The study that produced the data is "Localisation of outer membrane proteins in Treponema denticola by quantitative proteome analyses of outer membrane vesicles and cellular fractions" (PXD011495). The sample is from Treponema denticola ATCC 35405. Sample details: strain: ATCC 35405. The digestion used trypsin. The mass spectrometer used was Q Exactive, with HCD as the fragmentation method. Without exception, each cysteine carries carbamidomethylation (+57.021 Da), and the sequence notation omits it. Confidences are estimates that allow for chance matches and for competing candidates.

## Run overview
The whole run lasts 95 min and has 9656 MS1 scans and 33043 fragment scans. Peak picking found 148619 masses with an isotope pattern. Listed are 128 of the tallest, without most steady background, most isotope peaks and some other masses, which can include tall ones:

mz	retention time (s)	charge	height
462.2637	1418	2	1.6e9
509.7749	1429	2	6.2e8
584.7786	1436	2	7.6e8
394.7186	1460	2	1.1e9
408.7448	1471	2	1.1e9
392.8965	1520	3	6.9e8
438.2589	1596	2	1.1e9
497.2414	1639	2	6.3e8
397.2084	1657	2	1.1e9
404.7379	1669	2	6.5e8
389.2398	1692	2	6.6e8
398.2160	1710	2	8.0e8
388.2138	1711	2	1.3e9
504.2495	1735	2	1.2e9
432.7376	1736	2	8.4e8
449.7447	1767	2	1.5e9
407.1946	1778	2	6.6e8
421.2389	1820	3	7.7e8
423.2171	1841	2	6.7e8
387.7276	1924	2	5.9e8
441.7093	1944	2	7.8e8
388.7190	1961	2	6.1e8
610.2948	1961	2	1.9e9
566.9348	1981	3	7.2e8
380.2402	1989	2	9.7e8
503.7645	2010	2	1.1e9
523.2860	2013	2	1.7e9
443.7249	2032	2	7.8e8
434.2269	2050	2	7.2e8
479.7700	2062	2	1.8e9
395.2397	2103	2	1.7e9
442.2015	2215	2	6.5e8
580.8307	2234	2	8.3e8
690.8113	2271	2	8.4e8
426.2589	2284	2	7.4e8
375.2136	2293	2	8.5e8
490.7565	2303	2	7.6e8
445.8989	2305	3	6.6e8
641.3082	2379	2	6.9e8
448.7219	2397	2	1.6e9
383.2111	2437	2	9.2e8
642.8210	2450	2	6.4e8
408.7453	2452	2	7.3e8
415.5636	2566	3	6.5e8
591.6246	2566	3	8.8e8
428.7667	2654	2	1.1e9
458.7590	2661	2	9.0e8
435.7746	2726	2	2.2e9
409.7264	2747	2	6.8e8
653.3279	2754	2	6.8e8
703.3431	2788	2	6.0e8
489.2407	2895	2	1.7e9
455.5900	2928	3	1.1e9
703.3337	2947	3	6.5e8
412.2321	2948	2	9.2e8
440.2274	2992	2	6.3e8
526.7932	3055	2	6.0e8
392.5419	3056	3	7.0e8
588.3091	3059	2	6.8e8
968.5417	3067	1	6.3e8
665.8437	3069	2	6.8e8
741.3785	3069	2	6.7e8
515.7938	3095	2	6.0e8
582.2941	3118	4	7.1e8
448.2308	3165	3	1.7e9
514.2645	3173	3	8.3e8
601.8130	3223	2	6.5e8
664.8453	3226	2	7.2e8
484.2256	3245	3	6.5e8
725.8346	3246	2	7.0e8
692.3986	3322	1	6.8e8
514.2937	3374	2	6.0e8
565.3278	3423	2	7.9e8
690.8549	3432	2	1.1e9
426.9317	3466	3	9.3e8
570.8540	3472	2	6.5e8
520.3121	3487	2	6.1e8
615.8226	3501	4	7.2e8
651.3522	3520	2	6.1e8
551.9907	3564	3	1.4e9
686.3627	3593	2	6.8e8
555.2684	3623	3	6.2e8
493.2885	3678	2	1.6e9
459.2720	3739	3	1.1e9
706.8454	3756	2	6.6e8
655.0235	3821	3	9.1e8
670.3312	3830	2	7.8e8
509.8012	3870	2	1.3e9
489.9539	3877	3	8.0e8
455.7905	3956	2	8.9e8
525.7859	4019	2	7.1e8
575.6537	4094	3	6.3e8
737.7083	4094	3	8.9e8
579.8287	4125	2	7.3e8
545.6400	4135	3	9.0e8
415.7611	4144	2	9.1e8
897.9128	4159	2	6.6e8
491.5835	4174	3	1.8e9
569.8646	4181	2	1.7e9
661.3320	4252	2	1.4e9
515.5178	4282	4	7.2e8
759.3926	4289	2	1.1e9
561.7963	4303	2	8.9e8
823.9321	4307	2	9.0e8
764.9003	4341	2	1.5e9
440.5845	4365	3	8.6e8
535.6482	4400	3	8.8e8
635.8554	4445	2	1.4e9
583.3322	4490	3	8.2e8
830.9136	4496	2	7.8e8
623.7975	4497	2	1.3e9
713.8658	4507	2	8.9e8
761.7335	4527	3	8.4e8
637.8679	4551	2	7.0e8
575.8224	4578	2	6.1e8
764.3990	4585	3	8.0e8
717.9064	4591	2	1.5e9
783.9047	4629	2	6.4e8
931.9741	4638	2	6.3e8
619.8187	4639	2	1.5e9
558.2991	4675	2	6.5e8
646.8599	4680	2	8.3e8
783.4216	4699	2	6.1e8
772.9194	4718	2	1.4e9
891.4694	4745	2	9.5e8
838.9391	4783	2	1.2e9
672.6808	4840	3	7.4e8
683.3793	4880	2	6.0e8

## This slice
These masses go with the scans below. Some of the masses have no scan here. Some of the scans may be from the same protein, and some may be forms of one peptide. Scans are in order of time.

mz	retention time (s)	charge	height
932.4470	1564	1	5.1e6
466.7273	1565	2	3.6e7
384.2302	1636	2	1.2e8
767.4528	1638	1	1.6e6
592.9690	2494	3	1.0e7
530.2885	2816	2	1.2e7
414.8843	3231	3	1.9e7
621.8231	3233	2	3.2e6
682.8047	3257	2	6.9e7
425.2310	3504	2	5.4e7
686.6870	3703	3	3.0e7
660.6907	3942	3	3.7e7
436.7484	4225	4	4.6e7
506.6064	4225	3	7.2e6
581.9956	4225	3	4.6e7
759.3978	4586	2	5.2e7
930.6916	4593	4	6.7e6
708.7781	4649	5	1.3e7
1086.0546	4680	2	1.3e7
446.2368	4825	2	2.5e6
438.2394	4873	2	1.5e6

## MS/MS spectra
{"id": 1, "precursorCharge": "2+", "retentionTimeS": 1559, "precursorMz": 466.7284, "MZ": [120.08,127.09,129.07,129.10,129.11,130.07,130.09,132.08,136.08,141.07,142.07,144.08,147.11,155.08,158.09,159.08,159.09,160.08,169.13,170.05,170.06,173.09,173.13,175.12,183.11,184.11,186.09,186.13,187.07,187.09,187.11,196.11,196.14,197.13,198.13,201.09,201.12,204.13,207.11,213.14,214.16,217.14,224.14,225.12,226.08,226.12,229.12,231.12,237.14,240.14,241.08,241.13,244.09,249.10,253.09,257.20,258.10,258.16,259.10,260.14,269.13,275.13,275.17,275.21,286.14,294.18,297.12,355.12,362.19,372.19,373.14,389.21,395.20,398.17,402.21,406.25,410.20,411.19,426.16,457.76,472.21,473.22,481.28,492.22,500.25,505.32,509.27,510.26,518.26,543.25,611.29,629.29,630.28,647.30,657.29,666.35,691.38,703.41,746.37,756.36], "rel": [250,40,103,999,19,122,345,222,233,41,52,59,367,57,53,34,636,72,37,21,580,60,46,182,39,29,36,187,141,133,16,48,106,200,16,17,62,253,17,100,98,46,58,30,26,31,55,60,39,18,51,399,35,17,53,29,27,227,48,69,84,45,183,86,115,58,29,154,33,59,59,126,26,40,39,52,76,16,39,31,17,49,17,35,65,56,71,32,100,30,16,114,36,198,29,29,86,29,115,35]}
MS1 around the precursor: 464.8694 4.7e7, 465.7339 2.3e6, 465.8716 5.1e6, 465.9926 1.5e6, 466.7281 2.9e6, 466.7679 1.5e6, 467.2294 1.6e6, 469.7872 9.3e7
Potential peptides:
1) WVEENAGK | 0.99
Protein: Peptidase, M24 family protein (TDE_1482, Q73MM6)
Identified fragments: 129.10 y1-H2O; 130.09 y1-NH3; 147.11 y1; 159.09 immonium W; 187.11 y2-NH3; 204.13 y2; 258.16 a2; 275.17 y3; 355.12 internal EEN-H2O; 372.19 y4-NH3; 373.14 internal EEN; 389.21 y4; 500.25 y5-H2O; 518.26 y5; 629.29 y6-H2O; 647.30 y6; 746.37 y7

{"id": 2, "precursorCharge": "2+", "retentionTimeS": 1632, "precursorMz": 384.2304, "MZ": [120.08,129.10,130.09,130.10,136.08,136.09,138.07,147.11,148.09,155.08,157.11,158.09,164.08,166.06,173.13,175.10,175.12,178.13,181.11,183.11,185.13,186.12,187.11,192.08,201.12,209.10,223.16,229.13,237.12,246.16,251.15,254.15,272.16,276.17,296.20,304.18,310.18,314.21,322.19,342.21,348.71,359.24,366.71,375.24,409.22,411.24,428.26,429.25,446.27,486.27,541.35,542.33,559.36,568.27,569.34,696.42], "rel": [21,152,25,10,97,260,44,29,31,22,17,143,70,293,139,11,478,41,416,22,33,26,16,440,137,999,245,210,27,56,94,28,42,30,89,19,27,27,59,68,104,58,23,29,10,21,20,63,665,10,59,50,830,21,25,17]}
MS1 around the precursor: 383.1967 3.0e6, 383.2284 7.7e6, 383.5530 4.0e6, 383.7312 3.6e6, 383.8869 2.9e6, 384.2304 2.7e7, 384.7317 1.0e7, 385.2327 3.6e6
Potential peptides:
1) AHISLAR | 0.99
Protein: Peptidase, M24 family protein (TDE_1482, Q73MM6)
Identified fragments: 157.11 y1-H2O; 158.09 y1-NH3; 173.13 internal IS-CO; 175.12 y1; 181.11 a2; 183.11 internal IS-H2O; 185.13 internal LA; 201.12 internal IS; 209.10 b2; 223.16 internal HI-CO; 229.13 y2-NH3; 246.16 y2; 251.15 internal HI; 254.15 internal SLA-H2O; 272.16 internal SLA; 296.20 internal ISL-H2O; 304.18 b3-H2O; 314.21 internal ISL; 322.19 b3; 342.21 y3-NH3; 348.71 y6^2; 359.24 y3; 409.22 b4; 428.26 y4-H2O; 429.25 y4-NH3; 446.27 y4; 541.35 y5-H2O; 542.33 y5-NH3; 559.36 y5; 696.42 y6

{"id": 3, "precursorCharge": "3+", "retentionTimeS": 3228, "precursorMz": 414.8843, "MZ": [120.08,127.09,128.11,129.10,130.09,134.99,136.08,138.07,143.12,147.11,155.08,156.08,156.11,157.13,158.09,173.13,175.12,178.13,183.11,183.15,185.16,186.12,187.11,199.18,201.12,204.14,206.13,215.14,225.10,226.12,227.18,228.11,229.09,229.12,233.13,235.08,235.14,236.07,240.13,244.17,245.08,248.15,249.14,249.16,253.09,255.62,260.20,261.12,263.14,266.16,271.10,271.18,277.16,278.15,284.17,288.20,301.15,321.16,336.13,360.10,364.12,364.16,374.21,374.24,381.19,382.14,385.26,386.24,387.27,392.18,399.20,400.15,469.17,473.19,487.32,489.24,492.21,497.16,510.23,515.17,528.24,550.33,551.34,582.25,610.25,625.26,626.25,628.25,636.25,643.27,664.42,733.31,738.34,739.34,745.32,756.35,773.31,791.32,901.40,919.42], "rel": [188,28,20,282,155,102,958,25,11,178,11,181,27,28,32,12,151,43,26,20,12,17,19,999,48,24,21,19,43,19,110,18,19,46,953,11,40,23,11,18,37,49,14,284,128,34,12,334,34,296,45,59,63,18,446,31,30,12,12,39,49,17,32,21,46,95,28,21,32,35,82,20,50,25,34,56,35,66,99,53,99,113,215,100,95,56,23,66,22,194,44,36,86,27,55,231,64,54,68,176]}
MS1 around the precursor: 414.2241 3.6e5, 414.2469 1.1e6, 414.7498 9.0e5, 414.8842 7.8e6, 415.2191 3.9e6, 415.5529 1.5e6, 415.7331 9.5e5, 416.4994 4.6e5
Potential peptides:
1) LIPYLDEDHK | 0.99
Protein: Peptidase, M24 family protein (TDE_1482, Q73MM6)
Identified fragments: 129.10 y1-H2O; 130.09 y1-NH3; 136.08 immonium Y; 147.11 y1; 199.18 a2; 201.12 internal LD-CO; 225.10 internal DH-CO; 227.18 b2; 229.12 internal LD; 233.13 internal PY-CO; 245.08 internal DE; 249.16 internal YL-CO; 253.09 internal DH; 255.62 y4-H2O^2; 261.12 internal PY; 266.16 y2-H2O; 277.16 internal YL; 284.17 y2; 360.10 internal DED; 364.12 internal EDH-H2O; 374.21 internal IPY; 381.19 y3-H2O; 382.14 internal EDH; 392.18 internal YLD; 399.20 y3; 473.19 internal LDED; 489.24 internal PYLD; 497.16 internal DEDH; 510.23 y4-H2O; 528.24 y4; 625.26 y5-H2O; 643.27 y5; 733.31 internal PYLDED; 738.34 y6-H2O; 756.35 y6; 901.40 y7-H2O; 919.42 y7

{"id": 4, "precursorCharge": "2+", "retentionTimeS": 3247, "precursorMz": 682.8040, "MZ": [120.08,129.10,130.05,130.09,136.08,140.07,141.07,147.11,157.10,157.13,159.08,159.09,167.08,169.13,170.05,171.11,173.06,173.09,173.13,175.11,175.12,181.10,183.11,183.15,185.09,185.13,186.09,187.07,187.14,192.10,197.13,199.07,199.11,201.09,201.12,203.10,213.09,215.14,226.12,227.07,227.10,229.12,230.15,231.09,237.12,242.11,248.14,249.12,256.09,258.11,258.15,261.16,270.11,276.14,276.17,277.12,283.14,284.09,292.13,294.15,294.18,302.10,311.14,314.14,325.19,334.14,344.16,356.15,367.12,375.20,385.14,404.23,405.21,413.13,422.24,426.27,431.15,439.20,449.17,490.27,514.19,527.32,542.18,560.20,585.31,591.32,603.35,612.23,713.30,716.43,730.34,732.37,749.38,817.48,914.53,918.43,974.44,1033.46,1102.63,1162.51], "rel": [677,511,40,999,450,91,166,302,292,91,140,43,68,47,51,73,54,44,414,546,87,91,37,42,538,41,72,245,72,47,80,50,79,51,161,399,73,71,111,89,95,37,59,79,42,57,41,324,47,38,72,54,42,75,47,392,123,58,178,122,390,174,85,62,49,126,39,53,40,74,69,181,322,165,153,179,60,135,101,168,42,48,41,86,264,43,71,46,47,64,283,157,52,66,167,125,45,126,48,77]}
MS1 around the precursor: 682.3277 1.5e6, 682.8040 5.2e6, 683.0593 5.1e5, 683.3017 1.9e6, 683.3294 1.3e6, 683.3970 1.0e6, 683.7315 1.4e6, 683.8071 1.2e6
Potential peptides:
1) TTEDGEFYQFK | 0.99
Protein: Peptidase, M24 family protein (TDE_1482, Q73MM6)
Identified fragments: 120.08 immonium F; 129.10 y1-H2O; 130.09 y1-NH3; 136.08 immonium Y; 147.11 y1; 175.11 a2; 185.09 b2-H2O; 203.10 b2; 276.17 y2-H2O; 284.09 internal EDG-H2O; 294.18 y2; 302.10 internal EDG; 314.14 b3-H2O; 334.14 internal GEF; 404.23 y3-H2O; 405.21 y3-NH3; 422.24 y3; 439.20 internal FYQ; 449.17 internal DGEF; 585.31 y4; 732.37 y5; 918.43 y7; 1033.46 y8; 1162.51 y9

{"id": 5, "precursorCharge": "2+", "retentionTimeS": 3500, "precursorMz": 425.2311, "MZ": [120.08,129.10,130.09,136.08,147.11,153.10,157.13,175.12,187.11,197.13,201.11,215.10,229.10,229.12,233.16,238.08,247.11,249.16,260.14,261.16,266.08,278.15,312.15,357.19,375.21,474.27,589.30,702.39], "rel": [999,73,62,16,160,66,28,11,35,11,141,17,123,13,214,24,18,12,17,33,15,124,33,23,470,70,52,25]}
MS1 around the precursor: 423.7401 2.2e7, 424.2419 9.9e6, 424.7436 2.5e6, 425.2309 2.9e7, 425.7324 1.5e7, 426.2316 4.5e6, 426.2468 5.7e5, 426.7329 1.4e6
Potential peptides:
1) FLDVPMK | 0.99
Protein: Peptidase, M24 family protein (TDE_1482, Q73MM6)
Identified fragments: 120.08 immonium F; 129.10 y1-H2O; 130.09 y1-NH3; 147.11 y1; 187.11 internal DV-CO; 197.13 internal VP; 201.11 internal PM-CO; 215.10 internal DV; 229.10 internal PM; 229.12 internal LD; 233.16 a2; 260.14 y2-H2O; 261.16 b2; 278.15 y2; 312.15 internal DVP; 357.19 y3-H2O; 375.21 y3; 474.27 y4; 589.30 y5; 702.39 y6

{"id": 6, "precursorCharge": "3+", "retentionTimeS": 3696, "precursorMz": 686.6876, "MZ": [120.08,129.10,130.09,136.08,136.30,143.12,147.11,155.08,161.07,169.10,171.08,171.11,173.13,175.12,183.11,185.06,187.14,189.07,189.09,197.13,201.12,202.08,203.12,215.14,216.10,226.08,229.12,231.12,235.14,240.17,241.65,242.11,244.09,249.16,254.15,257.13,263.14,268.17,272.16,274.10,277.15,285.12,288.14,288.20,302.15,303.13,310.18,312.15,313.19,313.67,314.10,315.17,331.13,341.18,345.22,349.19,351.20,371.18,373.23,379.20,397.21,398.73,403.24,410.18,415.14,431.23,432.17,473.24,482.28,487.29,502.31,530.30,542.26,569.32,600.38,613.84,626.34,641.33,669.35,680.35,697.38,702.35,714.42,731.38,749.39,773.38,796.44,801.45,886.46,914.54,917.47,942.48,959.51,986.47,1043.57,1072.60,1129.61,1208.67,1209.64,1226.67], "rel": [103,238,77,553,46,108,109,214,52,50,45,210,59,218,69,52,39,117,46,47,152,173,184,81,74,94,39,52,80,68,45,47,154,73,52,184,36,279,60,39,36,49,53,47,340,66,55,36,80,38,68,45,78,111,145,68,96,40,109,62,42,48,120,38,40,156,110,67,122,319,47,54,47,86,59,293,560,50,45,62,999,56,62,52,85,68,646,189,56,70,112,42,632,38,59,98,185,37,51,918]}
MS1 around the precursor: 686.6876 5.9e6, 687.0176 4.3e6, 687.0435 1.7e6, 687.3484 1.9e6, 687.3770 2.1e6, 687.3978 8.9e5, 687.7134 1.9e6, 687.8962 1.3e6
Potential peptides:
1) LGMVTSNEPGLYVAGSHGIR | 0.99
Protein: Peptidase, M24 family protein (TDE_1482, Q73MM6)
Identified fragments: 136.08 immonium Y; 143.12 a2; 155.08 internal PG; 161.07 internal GM-CO; 171.08 internal TS-H2O; 171.11 b2; 173.13 internal VT-CO; 175.12 y1; 183.11 internal VT-H2O; 189.07 internal GM; 189.09 internal TS; 201.12 internal VT; 202.08 internal SN; 203.12 internal MV-CO; 216.10 internal AGS; 226.08 internal NE-H2O; 231.12 internal MV; 235.14 internal YV-CO; 241.65 y4^2; 244.09 internal NE; 263.14 internal YV; 268.17 internal PGL; 285.12 internal TSN-H2O; 288.14 internal GMV; 288.20 y2; 302.15 b3; 303.13 internal TSN; 313.67 y6^2; 315.17 internal VAGS; 331.13 internal SNE; 345.22 y3; 349.19 y7^2; 397.21 internal EPGL; 398.73 y8^2; 431.23 internal PGLY; 432.17 internal TSNE; 482.28 y4; 530.30 internal PGLYV; 569.32 y5; 613.84 y12^2; 626.34 y6; 669.35 y13-H2O^2; 680.35 y7-NH3; 697.38 y7; 796.44 y8; 942.48 b19^2; 959.51 y9; 986.47 b10; 1072.60 y10; 1129.61 y11; 1209.64 y12-NH3; 1226.67 y12
Looks chimeric with: LYKADASPAVEISNLPSGVK, 3+, precursor 687.04. Ions: 147.11 y1; 277.15 b2; 487.29 y5; 600.38 y6; 714.42 y7; 749.39 b7; 801.45 y8; 914.54 y9; 917.47 b9; 1043.57 y10

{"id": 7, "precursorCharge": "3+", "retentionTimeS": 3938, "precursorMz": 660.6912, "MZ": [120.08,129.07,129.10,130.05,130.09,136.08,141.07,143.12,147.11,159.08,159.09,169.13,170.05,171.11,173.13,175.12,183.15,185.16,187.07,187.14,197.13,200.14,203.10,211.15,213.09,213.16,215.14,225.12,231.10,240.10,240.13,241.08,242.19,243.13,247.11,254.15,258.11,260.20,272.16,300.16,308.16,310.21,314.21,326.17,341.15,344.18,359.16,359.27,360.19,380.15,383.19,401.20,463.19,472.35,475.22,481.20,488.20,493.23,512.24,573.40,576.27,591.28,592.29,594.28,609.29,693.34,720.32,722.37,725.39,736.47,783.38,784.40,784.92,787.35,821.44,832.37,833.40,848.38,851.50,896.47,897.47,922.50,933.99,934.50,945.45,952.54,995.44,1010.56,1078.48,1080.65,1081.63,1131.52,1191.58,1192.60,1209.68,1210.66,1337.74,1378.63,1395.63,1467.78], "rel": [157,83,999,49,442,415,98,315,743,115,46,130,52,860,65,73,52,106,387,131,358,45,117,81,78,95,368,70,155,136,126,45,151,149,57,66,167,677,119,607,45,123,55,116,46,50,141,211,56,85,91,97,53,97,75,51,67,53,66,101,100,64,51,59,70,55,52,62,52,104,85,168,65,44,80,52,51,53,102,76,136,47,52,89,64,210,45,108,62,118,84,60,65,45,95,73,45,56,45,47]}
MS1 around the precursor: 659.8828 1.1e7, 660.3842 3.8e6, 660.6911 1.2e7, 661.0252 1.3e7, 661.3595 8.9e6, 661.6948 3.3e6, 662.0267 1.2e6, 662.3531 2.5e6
Potential peptides:
1) LGELTEQEKTDYTLVLK | 0.98
Protein: Peptidase, M24 family protein (TDE_1482, Q73MM6)
Identified fragments: 129.10 y1-H2O; 130.09 y1-NH3; 136.08 immonium Y; 143.12 a2; 147.11 y1; 171.11 b2; 242.19 y2-H2O; 260.20 y2; 272.16 a3; 300.16 b3; 314.21 internal TLV; 326.17 internal ELT-H2O; 341.15 internal TEQ-H2O; 344.18 internal ELT; 359.16 internal TEQ; 359.27 y3; 380.15 internal TDY; 401.20 internal GELT; 472.35 y4; 481.20 internal TDYT; 488.20 internal TEQE; 493.23 internal DYTL; 573.40 y5; 851.50 y7; 896.47 y15-H2O^2; 933.99 y16^2; 952.54 y8; 1209.68 y10; 1337.74 y11

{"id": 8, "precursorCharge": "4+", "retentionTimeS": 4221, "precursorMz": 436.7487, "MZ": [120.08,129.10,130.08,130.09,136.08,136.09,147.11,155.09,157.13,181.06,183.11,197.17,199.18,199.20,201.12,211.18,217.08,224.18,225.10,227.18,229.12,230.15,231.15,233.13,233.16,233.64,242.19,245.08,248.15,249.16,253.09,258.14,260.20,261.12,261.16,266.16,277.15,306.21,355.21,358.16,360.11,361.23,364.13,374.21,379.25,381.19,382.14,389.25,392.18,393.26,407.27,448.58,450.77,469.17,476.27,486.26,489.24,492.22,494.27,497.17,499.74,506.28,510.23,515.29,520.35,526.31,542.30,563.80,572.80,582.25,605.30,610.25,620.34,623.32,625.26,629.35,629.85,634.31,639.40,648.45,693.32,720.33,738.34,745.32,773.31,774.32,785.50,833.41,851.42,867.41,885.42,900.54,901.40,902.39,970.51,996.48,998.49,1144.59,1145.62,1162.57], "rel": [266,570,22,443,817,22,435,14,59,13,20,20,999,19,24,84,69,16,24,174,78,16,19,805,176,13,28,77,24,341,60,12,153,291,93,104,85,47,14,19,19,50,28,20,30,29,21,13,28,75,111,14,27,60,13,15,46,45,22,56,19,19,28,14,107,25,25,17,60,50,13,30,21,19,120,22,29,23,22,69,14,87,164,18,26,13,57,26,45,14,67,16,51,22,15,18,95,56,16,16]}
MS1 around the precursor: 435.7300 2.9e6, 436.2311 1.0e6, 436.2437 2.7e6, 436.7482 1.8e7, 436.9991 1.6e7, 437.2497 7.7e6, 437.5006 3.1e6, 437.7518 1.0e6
Relative to scan 3, the neutral mass is about 501.33 Da heavier. Shared peaks include scan 3's b2 and y1. Shifted by that mass: that scan's y2 to 785.50 (y6 here), y3 to 900.54 (y7 here), y5 to 1144.59 (y9 here).
Potential peptides:
1) LIPYLDEDHKIFLK | 0.99
Protein: Peptidase, M24 family protein (TDE_1482, Q73MM6)
Identified fragments: 120.08 immonium F; 129.10 y1-H2O; 130.09 y1-NH3; 136.08 immonium Y; 147.11 y1; 199.18 a2; 201.12 internal LD-CO; 217.08 internal DE-CO; 225.10 internal DH-CO; 227.18 b2; 229.12 internal LD; 233.13 internal PY-CO; 233.16 internal IF-CO; 242.19 y2-H2O; 245.08 internal DE; 249.16 internal YL-CO; 253.09 internal DH; 260.20 y2; 261.12 internal PY; 261.16 internal IF; 266.16 internal HK; 277.15 internal YL; 358.16 internal LDE; 360.11 internal DED; 364.13 internal EDH-H2O; 374.21 internal IPY; 379.25 internal HKI; 381.19 internal DHK; 382.14 internal EDH; 392.18 internal YLD; 393.26 y6^2; 407.27 y3; 450.77 y7^2; 489.24 internal PYLD; 494.27 internal DHKI; 497.17 internal DEDH; 506.28 y8-H2O^2; 510.23 internal EDHK; 515.29 y8^2; 520.35 y4; 526.31 internal HKIF; 563.80 y9-H2O^2; 572.80 y9^2; 620.34 y10-H2O^2; 629.35 y10^2; 629.85 y10^2 M+1; 648.45 y5; 785.50 y6; 900.54 y7; 1144.59 y9

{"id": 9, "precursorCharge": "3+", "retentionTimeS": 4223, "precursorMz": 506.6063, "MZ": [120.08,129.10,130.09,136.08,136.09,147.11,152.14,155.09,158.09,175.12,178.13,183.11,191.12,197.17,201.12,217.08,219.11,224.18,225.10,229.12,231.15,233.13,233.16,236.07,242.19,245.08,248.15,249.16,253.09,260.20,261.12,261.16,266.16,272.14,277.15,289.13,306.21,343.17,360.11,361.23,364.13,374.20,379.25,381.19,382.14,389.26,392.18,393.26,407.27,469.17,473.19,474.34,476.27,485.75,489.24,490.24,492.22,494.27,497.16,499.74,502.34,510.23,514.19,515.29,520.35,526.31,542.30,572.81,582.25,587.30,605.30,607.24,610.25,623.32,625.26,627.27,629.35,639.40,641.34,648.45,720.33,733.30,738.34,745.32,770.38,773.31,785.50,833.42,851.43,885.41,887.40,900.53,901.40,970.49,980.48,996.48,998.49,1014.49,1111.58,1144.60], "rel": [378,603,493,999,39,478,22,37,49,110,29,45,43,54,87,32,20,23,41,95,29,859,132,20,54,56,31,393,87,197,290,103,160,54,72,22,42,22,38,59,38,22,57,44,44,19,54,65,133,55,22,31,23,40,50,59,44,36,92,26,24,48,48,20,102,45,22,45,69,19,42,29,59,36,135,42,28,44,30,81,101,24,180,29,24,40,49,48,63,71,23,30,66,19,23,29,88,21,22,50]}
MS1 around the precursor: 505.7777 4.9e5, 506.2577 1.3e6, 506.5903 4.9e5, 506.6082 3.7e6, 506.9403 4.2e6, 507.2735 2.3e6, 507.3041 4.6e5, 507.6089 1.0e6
Relative to scan 8, the neutral mass is about 226.17 Da lighter. The two peak together, so the shorter may have broken off the longer in the ion source. Recurring here: that scan's y5, y6, y6^2, y7, y8^2, y9, y9^2 and y10^2.
Potential peptides:
1) PYLDEDHKIFLK | 0.99
Protein: Peptidase, M24 family protein (TDE_1482, Q73MM6)
Identified fragments: 120.08 immonium F; 129.10 y1-H2O; 130.09 y1-NH3; 136.08 immonium Y; 147.11 y1; 201.12 internal LD-CO; 217.08 internal DE-CO; 225.10 internal DH-CO; 229.12 internal LD; 233.13 a2; 233.16 internal IF-CO; 242.19 y2-H2O; 245.08 internal DE; 249.16 internal YL-CO; 253.09 internal DH; 260.20 y2; 261.12 b2; 261.16 internal IF; 266.16 internal HK; 277.15 internal YL; 360.11 internal DED; 364.13 internal EDH-H2O; 374.20 b3; 379.25 internal HKI; 381.19 internal DHK; 382.14 internal EDH; 389.26 y3-H2O; 392.18 internal YLD; 393.26 y6^2; 407.27 y3; 473.19 internal LDED; 489.24 b4; 494.27 internal DHKI; 497.16 internal DEDH; 499.74 b8^2; 502.34 y4-H2O; 510.23 internal EDHK; 515.29 y8^2; 520.35 y4; 526.31 internal HKIF; 572.81 y9^2; 629.35 y10^2; 648.45 y5; 733.30 b6; 785.50 y6; 900.53 y7; 1144.60 y9

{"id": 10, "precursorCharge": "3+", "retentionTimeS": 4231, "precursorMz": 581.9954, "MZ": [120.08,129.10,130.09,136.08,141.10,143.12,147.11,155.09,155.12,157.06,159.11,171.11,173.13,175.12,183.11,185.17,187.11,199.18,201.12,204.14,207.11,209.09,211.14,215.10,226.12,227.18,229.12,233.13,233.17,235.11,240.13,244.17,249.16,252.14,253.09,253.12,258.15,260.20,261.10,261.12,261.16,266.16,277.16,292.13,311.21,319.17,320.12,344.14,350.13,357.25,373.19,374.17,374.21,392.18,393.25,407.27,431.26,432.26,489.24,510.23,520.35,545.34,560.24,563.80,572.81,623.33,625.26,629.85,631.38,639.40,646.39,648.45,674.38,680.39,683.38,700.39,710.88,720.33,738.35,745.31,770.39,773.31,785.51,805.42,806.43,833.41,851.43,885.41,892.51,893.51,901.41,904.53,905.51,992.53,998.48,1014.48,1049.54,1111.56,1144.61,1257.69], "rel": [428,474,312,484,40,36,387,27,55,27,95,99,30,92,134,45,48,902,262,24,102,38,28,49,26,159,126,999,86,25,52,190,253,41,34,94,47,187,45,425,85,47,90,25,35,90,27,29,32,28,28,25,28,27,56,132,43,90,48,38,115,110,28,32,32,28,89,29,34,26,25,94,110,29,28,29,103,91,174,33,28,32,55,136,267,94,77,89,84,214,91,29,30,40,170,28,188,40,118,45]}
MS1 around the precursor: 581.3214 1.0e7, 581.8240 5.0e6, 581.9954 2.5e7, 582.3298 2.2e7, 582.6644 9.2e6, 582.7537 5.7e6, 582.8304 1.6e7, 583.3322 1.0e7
Same neutral mass as scan 8, at another charge and at about the same time. Shared peaks include that scan's y2, y3, y4, y5, y6, y6^2, y9 and y9^2.
Potential peptides:
1) LIPYLDEDHKIFLK | 0.99
Protein: Peptidase, M24 family protein (TDE_1482, Q73MM6)
Identified fragments: 120.08 immonium F; 129.10 y1-H2O; 130.09 y1-NH3; 136.08 immonium Y; 147.11 y1; 199.18 a2; 204.14 y3^2; 227.18 b2; 260.20 y2; 374.21 internal IPY; 392.18 internal YLD; 393.25 y6^2; 407.27 y3; 489.24 internal PYLD; 510.23 internal EDHK; 520.35 y4; 563.80 y9-H2O^2; 572.81 y9^2; 648.45 y5; 710.88 y11^2; 785.51 y6; 1144.61 y9; 1257.69 y10

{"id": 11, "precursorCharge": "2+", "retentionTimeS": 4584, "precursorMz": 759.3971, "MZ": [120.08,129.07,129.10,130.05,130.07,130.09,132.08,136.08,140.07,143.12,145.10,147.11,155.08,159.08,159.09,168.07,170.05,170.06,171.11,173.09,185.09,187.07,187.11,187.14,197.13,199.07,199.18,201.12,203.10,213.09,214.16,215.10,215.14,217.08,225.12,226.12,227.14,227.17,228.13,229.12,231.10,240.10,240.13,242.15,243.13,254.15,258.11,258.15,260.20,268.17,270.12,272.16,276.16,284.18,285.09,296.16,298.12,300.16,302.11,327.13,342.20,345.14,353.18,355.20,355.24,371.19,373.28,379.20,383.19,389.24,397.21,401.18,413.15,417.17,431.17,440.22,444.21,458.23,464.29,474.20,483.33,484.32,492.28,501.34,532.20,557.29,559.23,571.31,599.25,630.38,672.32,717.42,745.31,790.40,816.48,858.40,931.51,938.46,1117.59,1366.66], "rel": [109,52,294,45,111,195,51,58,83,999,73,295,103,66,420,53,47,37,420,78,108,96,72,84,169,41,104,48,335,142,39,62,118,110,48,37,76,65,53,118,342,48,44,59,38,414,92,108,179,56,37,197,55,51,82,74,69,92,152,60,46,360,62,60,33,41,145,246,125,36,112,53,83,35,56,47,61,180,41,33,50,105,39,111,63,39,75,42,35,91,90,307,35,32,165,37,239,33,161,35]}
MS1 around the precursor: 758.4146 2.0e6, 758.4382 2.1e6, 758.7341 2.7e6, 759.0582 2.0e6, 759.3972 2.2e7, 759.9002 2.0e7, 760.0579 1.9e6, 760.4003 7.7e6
Potential peptides:
1) GITEWDVSEQLLK | 0.99
Protein: Peptidase, M24 family protein (TDE_1482, Q73MM6)
Identified fragments: 129.10 y1-H2O; 130.09 y1-NH3; 143.12 a2; 147.11 y1; 159.09 immonium W; 171.11 b2; 187.11 internal VS; 187.14 internal IT-CO; 197.13 internal IT-H2O; 199.07 internal SE-H2O; 199.18 internal LL-CO; 203.10 internal TE-CO; 213.09 internal TE-H2O; 214.16 internal QL-CO; 215.10 internal DV; 215.14 internal IT; 217.08 internal SE; 227.17 internal LL; 231.10 internal TE; 240.10 internal EQ-H2O; 242.15 internal QL; 254.15 b3-H2O; 258.11 internal EQ; 260.20 y2; 272.16 b3; 302.11 internal WD; 327.13 internal SEQ-H2O; 345.14 internal SEQ; 353.18 internal EQL-H2O; 355.24 internal QLL; 371.19 internal EQL; 373.28 y3; 383.19 b4-H2O; 401.18 internal WDV; 417.17 internal TEW; 444.21 internal VSEQ; 458.23 internal SEQL; 483.33 y4-H2O; 484.32 y4-NH3; 501.34 y4; 532.20 internal TEWD; 630.38 y5; 717.42 y6; 816.48 y7; 931.51 y8; 1117.59 y9

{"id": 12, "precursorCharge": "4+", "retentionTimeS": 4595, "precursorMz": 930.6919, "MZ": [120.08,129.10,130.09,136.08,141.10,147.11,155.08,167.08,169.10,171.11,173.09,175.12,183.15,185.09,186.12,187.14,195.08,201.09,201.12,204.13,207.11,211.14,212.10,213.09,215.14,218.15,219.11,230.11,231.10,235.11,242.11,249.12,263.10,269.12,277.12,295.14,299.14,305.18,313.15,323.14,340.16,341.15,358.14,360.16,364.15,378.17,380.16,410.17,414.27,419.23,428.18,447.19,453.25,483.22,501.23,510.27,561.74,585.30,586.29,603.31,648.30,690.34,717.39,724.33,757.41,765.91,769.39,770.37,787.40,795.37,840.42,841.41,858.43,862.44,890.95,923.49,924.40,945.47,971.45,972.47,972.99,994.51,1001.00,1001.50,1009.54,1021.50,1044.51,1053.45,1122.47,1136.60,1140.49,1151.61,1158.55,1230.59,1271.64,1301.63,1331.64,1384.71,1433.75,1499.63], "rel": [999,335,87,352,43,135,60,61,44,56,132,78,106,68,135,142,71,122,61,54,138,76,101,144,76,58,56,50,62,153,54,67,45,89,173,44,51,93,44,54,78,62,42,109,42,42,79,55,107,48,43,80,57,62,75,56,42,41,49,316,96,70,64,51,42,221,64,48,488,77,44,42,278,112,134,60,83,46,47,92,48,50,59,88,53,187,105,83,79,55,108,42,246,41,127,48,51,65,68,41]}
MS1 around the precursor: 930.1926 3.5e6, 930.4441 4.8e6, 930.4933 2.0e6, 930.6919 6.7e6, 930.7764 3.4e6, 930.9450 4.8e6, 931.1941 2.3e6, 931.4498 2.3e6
Potential peptides:
1) AEGKDFFEESFETISGYGPNGAIIHYAPSPSNSAK as its M+2 isotope | 0.99
Protein: Peptidase, M24 family protein (TDE_1482, Q73MM6)
Identified fragments: 120.08 immonium F; 129.10 y1-H2O; 130.09 y1-NH3; 136.08 immonium Y; 141.10 internal AP-CO; 147.11 y1; 155.08 internal GP; 169.10 internal AP; 173.09 a2; 185.09 b4-NH3^2; 186.12 internal GK; 187.14 internal TI-CO; 201.09 b2; 201.12 y2-NH3; 207.11 internal SF-CO; 212.10 internal PN; 213.09 internal ET-H2O; 215.14 internal TI; 218.15 y2; 230.11 a3; 231.10 internal ET; 235.11 internal SF; 242.11 b5-H2O^2; 249.12 internal FE-CO; 263.10 internal DF; 269.12 internal GPN; 277.12 internal FE; 295.14 internal FF; 299.14 internal PSN; 305.18 y3; 340.16 internal PNGA; 360.16 internal FET-H2O; 364.15 internal ESF; 378.17 internal FET; 419.23 y4; 453.25 internal PNGAI; 483.22 b5-H2O; 501.23 b5; 561.74 b10-H2O^2; 585.30 y6-H2O; 586.29 y6-NH3; 603.31 y6; 648.30 b6; 690.34 y7; 770.37 y8-NH3; 787.40 y8; 795.37 b7; 840.42 y9-H2O; 841.41 y9-NH3; 858.43 y9; 862.44 y17^2; 890.95 y18^2; 924.40 b8; 1001.00 y20^2; 1001.50 y20^2 M+1; 1021.50 y10; 1044.51 y21^2; 1053.45 b9; 1122.47 b10-H2O; 1140.49 b10; 1158.55 y11; 1271.64 y12; 1384.71 y13; 1499.63 b13-H2O

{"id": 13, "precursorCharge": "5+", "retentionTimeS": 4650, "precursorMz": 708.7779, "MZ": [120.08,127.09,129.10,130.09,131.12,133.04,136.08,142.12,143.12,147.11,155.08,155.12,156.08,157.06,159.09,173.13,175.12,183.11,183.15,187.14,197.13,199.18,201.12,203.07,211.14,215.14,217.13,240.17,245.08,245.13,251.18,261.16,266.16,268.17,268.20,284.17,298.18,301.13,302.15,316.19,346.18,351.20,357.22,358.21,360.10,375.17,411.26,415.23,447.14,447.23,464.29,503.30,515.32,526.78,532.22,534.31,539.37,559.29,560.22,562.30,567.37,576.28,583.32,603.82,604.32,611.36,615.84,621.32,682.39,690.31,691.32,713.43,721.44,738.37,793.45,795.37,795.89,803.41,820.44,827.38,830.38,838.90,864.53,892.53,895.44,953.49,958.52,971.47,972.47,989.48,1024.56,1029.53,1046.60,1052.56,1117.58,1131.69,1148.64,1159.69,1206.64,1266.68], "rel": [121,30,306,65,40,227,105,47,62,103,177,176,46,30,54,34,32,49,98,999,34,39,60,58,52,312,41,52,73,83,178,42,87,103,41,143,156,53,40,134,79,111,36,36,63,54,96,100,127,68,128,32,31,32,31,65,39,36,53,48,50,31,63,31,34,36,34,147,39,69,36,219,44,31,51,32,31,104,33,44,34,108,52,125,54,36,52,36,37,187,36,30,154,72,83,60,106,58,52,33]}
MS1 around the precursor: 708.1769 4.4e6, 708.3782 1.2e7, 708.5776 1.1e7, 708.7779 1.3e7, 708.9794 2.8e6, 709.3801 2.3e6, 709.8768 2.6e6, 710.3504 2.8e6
Potential peptides:
1) TITLCPIDTRPIVPGILSDEDIKWLNEYHK as its M+3 isotope | 0.90
Protein: Peptidase, M24 family protein (TDE_1482, Q73MM6)
Identified fragments: 129.10 y1-H2O; 130.09 y1-NH3; 133.04 immonium C(cam); 136.08 immonium Y; 147.11 y1; 159.09 immonium W; 187.14 a2; 197.13 b2-H2O; 215.14 b2; 266.16 y2-H2O; 268.17 internal PGI; 284.17 y2; 298.18 b3-H2O; 316.19 b3; 360.10 internal DED; 375.17 internal TLC; 411.26 b4-H2O; 447.14 internal SDED; 447.23 y3; 464.29 internal PIVPG; 559.29 y8^2; 576.28 y4; 583.32 internal PIDTR; 615.84 y9^2; 803.41 y6; 830.38 y13-NH3^2; 838.90 y13^2; 895.44 y14^2; 971.47 y7-H2O; 972.47 y7-H2O M+1; 989.48 y7; 1117.58 y8

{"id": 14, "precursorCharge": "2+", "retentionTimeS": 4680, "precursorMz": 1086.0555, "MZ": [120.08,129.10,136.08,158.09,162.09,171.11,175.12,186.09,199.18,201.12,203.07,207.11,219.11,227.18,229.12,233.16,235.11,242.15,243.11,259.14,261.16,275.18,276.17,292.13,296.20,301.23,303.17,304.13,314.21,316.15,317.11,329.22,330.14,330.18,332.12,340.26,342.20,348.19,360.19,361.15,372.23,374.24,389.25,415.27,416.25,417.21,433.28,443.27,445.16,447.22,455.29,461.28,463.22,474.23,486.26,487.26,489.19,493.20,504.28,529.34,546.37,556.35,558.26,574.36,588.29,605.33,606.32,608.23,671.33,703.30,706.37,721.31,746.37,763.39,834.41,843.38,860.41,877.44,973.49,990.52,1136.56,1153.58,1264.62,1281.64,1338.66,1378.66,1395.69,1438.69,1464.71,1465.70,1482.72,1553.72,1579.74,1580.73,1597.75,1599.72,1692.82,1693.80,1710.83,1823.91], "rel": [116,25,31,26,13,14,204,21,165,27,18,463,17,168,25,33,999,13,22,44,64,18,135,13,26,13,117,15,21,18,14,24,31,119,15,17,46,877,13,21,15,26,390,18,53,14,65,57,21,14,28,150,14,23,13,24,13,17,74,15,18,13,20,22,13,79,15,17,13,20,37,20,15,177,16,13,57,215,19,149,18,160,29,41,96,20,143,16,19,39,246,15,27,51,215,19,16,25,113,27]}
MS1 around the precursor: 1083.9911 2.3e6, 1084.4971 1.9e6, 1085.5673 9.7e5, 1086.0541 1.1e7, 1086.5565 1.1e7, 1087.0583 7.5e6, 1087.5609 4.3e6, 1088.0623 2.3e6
Potential peptides:
1) SFLLLDSGGQYLNGTTDITR | 0.99
Protein: Peptidase, M24 family protein (TDE_1482, Q73MM6)
Identified fragments: 120.08 immonium F; 136.08 immonium Y; 158.09 y1-NH3; 175.12 y1; 186.09 internal GQ; 199.18 internal LL-CO; 201.12 internal LD-CO; 203.07 internal DS; 207.11 a2; 227.18 internal LL; 229.12 internal LD; 233.16 internal FL-CO; 235.11 b2; 243.11 internal GGQ; 259.14 y2-NH3; 261.16 internal FL; 276.17 y2; 292.13 internal QY; 316.15 internal LDS; 317.11 internal DSGG; 330.14 internal SGGQ; 330.18 b3-H2O; 340.26 internal LLL; 342.20 internal LLD; 348.19 b3; 372.23 y3-NH3; 374.24 internal FLL; 389.25 y3; 433.28 a4; 443.27 b4-H2O; 455.29 internal LLLD; 461.28 b4; 487.26 y4-NH3; 504.28 y4; 546.37 a5; 556.35 b5-H2O; 574.36 b5; 605.33 y5; 706.37 y6; 746.37 y7-NH3; 763.39 y7; 860.41 y8-NH3; 877.44 y8; 973.49 y9-NH3; 990.52 y9; 1136.56 y10-NH3; 1153.58 y10; 1264.62 y11-NH3; 1281.64 y11; 1338.66 y12; 1378.66 y13-NH3; 1395.69 y13; 1464.71 y14-H2O; 1465.70 y14-NH3; 1482.72 y14; 1579.74 y15-H2O; 1580.73 y15-NH3; 1597.75 y15; 1692.82 y16-H2O; 1693.80 y16-NH3; 1710.83 y16; 1823.91 y17

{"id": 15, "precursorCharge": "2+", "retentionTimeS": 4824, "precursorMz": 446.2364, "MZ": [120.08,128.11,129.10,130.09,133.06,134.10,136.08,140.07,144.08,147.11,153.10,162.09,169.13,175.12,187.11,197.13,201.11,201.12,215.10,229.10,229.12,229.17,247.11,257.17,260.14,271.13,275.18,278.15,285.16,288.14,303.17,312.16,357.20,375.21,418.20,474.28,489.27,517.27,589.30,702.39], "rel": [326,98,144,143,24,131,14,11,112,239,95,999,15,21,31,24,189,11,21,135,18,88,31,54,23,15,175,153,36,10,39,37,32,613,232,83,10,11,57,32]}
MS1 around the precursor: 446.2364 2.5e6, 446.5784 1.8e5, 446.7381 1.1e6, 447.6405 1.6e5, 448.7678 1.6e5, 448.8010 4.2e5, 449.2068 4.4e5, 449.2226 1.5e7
Compared with scan 5, this peptide measures about 42.01 Da heavier. The peaks in common include that scan's y1, y2, y3, y4, y5 and y6. Moved by the same mass: that scan's b2 to 303.17.
Potential peptides:
1) (ac)-FLDVPMK | 0.90
Protein: Peptidase, M24 family protein (TDE_1482, Q73MM6)
Identified fragments: 120.08 immonium F; 129.10 y1-H2O; 130.09 y1-NH3; 147.11 y1; 162.09 a1; 169.13 internal VP-CO; 187.11 internal DV-CO; 197.13 internal VP; 201.11 internal PM-CO; 201.12 internal LD-CO; 215.10 internal DV; 229.10 internal PM; 229.12 internal LD; 260.14 y2-H2O; 275.18 a2; 278.15 y2; 285.16 b2-H2O; 303.17 b2; 312.16 internal DVP; 357.20 y3-H2O; 375.21 y3; 418.20 b3; 474.28 y4; 489.27 a4; 517.27 b4; 589.30 y5; 702.39 y6

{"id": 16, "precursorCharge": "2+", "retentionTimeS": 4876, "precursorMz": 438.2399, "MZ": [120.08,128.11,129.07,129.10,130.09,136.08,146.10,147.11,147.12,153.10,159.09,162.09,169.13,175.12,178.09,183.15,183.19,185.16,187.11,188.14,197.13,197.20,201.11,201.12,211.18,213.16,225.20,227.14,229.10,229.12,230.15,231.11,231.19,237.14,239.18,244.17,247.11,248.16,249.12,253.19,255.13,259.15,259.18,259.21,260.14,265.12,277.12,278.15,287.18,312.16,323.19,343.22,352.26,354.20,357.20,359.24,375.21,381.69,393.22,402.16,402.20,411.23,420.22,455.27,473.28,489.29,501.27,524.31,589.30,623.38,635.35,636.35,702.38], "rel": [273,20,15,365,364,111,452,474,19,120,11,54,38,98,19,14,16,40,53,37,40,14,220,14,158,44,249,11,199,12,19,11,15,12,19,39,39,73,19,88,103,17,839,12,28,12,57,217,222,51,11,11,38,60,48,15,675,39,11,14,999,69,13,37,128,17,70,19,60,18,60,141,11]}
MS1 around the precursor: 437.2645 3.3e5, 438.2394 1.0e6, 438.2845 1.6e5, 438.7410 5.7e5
Relative to scan 5, the neutral mass is about 26.02 Da heavier. The peaks in common include that scan's y1, y2, y3 and y5. Moved by the same mass: that scan's b2 to 287.18.
Potential peptides:
1) (+26)-FLDVPMK | 0.90
Protein: Peptidase, M24 family protein (TDE_1482, Q73MM6)
Identified fragments: 120.08 immonium F; 129.10 y1-H2O; 130.09 y1-NH3; 146.10 a1; 147.11 y1; 169.13 internal VP-CO; 197.13 internal VP; 201.11 internal PM-CO; 229.10 internal PM; 229.12 y4-NH3^2; 259.18 a2; 260.14 y2-H2O; 278.15 y2; 287.18 b2; 312.16 internal DVP; 357.20 y3-H2O; 375.21 y3; 402.20 b3; 473.28 a4; 501.27 b4; 589.30 y5

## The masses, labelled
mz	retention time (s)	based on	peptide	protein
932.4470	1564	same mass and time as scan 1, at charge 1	WVEENAGK	Peptidase, M24 family protein (Q73MM6)
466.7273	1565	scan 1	WVEENAGK	Peptidase, M24 family protein (Q73MM6)
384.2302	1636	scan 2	AHISLAR	Peptidase, M24 family protein (Q73MM6)
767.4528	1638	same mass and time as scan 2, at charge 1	AHISLAR	Peptidase, M24 family protein (Q73MM6)
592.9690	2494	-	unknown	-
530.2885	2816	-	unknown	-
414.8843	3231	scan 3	LIPYLDEDHK	Peptidase, M24 family protein (Q73MM6)
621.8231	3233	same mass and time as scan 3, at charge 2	LIPYLDEDHK	Peptidase, M24 family protein (Q73MM6)
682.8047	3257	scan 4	TTEDGEFYQFK	Peptidase, M24 family protein (Q73MM6)
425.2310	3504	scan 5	FLDVPMK	Peptidase, M24 family protein (Q73MM6)
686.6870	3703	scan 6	LGMVTSNEPGLYVAGSHGIR	Peptidase, M24 family protein (Q73MM6)
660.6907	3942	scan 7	LGELTEQEKTDYTLVLK	Peptidase, M24 family protein (Q73MM6)
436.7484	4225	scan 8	LIPYLDEDHKIFLK	Peptidase, M24 family protein (Q73MM6)
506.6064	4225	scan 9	PYLDEDHKIFLK	Peptidase, M24 family protein (Q73MM6)
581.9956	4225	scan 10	LIPYLDEDHKIFLK	Peptidase, M24 family protein (Q73MM6)
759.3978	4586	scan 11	GITEWDVSEQLLK	Peptidase, M24 family protein (Q73MM6)
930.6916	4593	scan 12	AEGKDFFEESFETISGYGPNGAIIHYAPSPSNSAK as its M+2 isotope	Peptidase, M24 family protein (Q73MM6)
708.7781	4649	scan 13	TITLCPIDTRPIVPGILSDEDIKWLNEYHK as its M+3 isotope	Peptidase, M24 family protein (Q73MM6)
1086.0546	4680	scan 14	SFLLLDSGGQYLNGTTDITR	Peptidase, M24 family protein (Q73MM6)
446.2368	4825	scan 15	(ac)-FLDVPMK	Peptidase, M24 family protein (Q73MM6)
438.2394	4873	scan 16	(+26)-FLDVPMK	Peptidase, M24 family protein (Q73MM6)

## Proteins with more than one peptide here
- Scans 1, 2, 3, 4, 5, 6, 7, 8, 9, 10, 11, 12, 13, 14, 15 and 16: 13 peptides of Peptidase, M24 family protein (TDE_1482, Q73MM6). These scans cover residues 322-342, 345-379, 384-403, 407-430, 482-508, 520-560 and 566-579 of its 585 residues.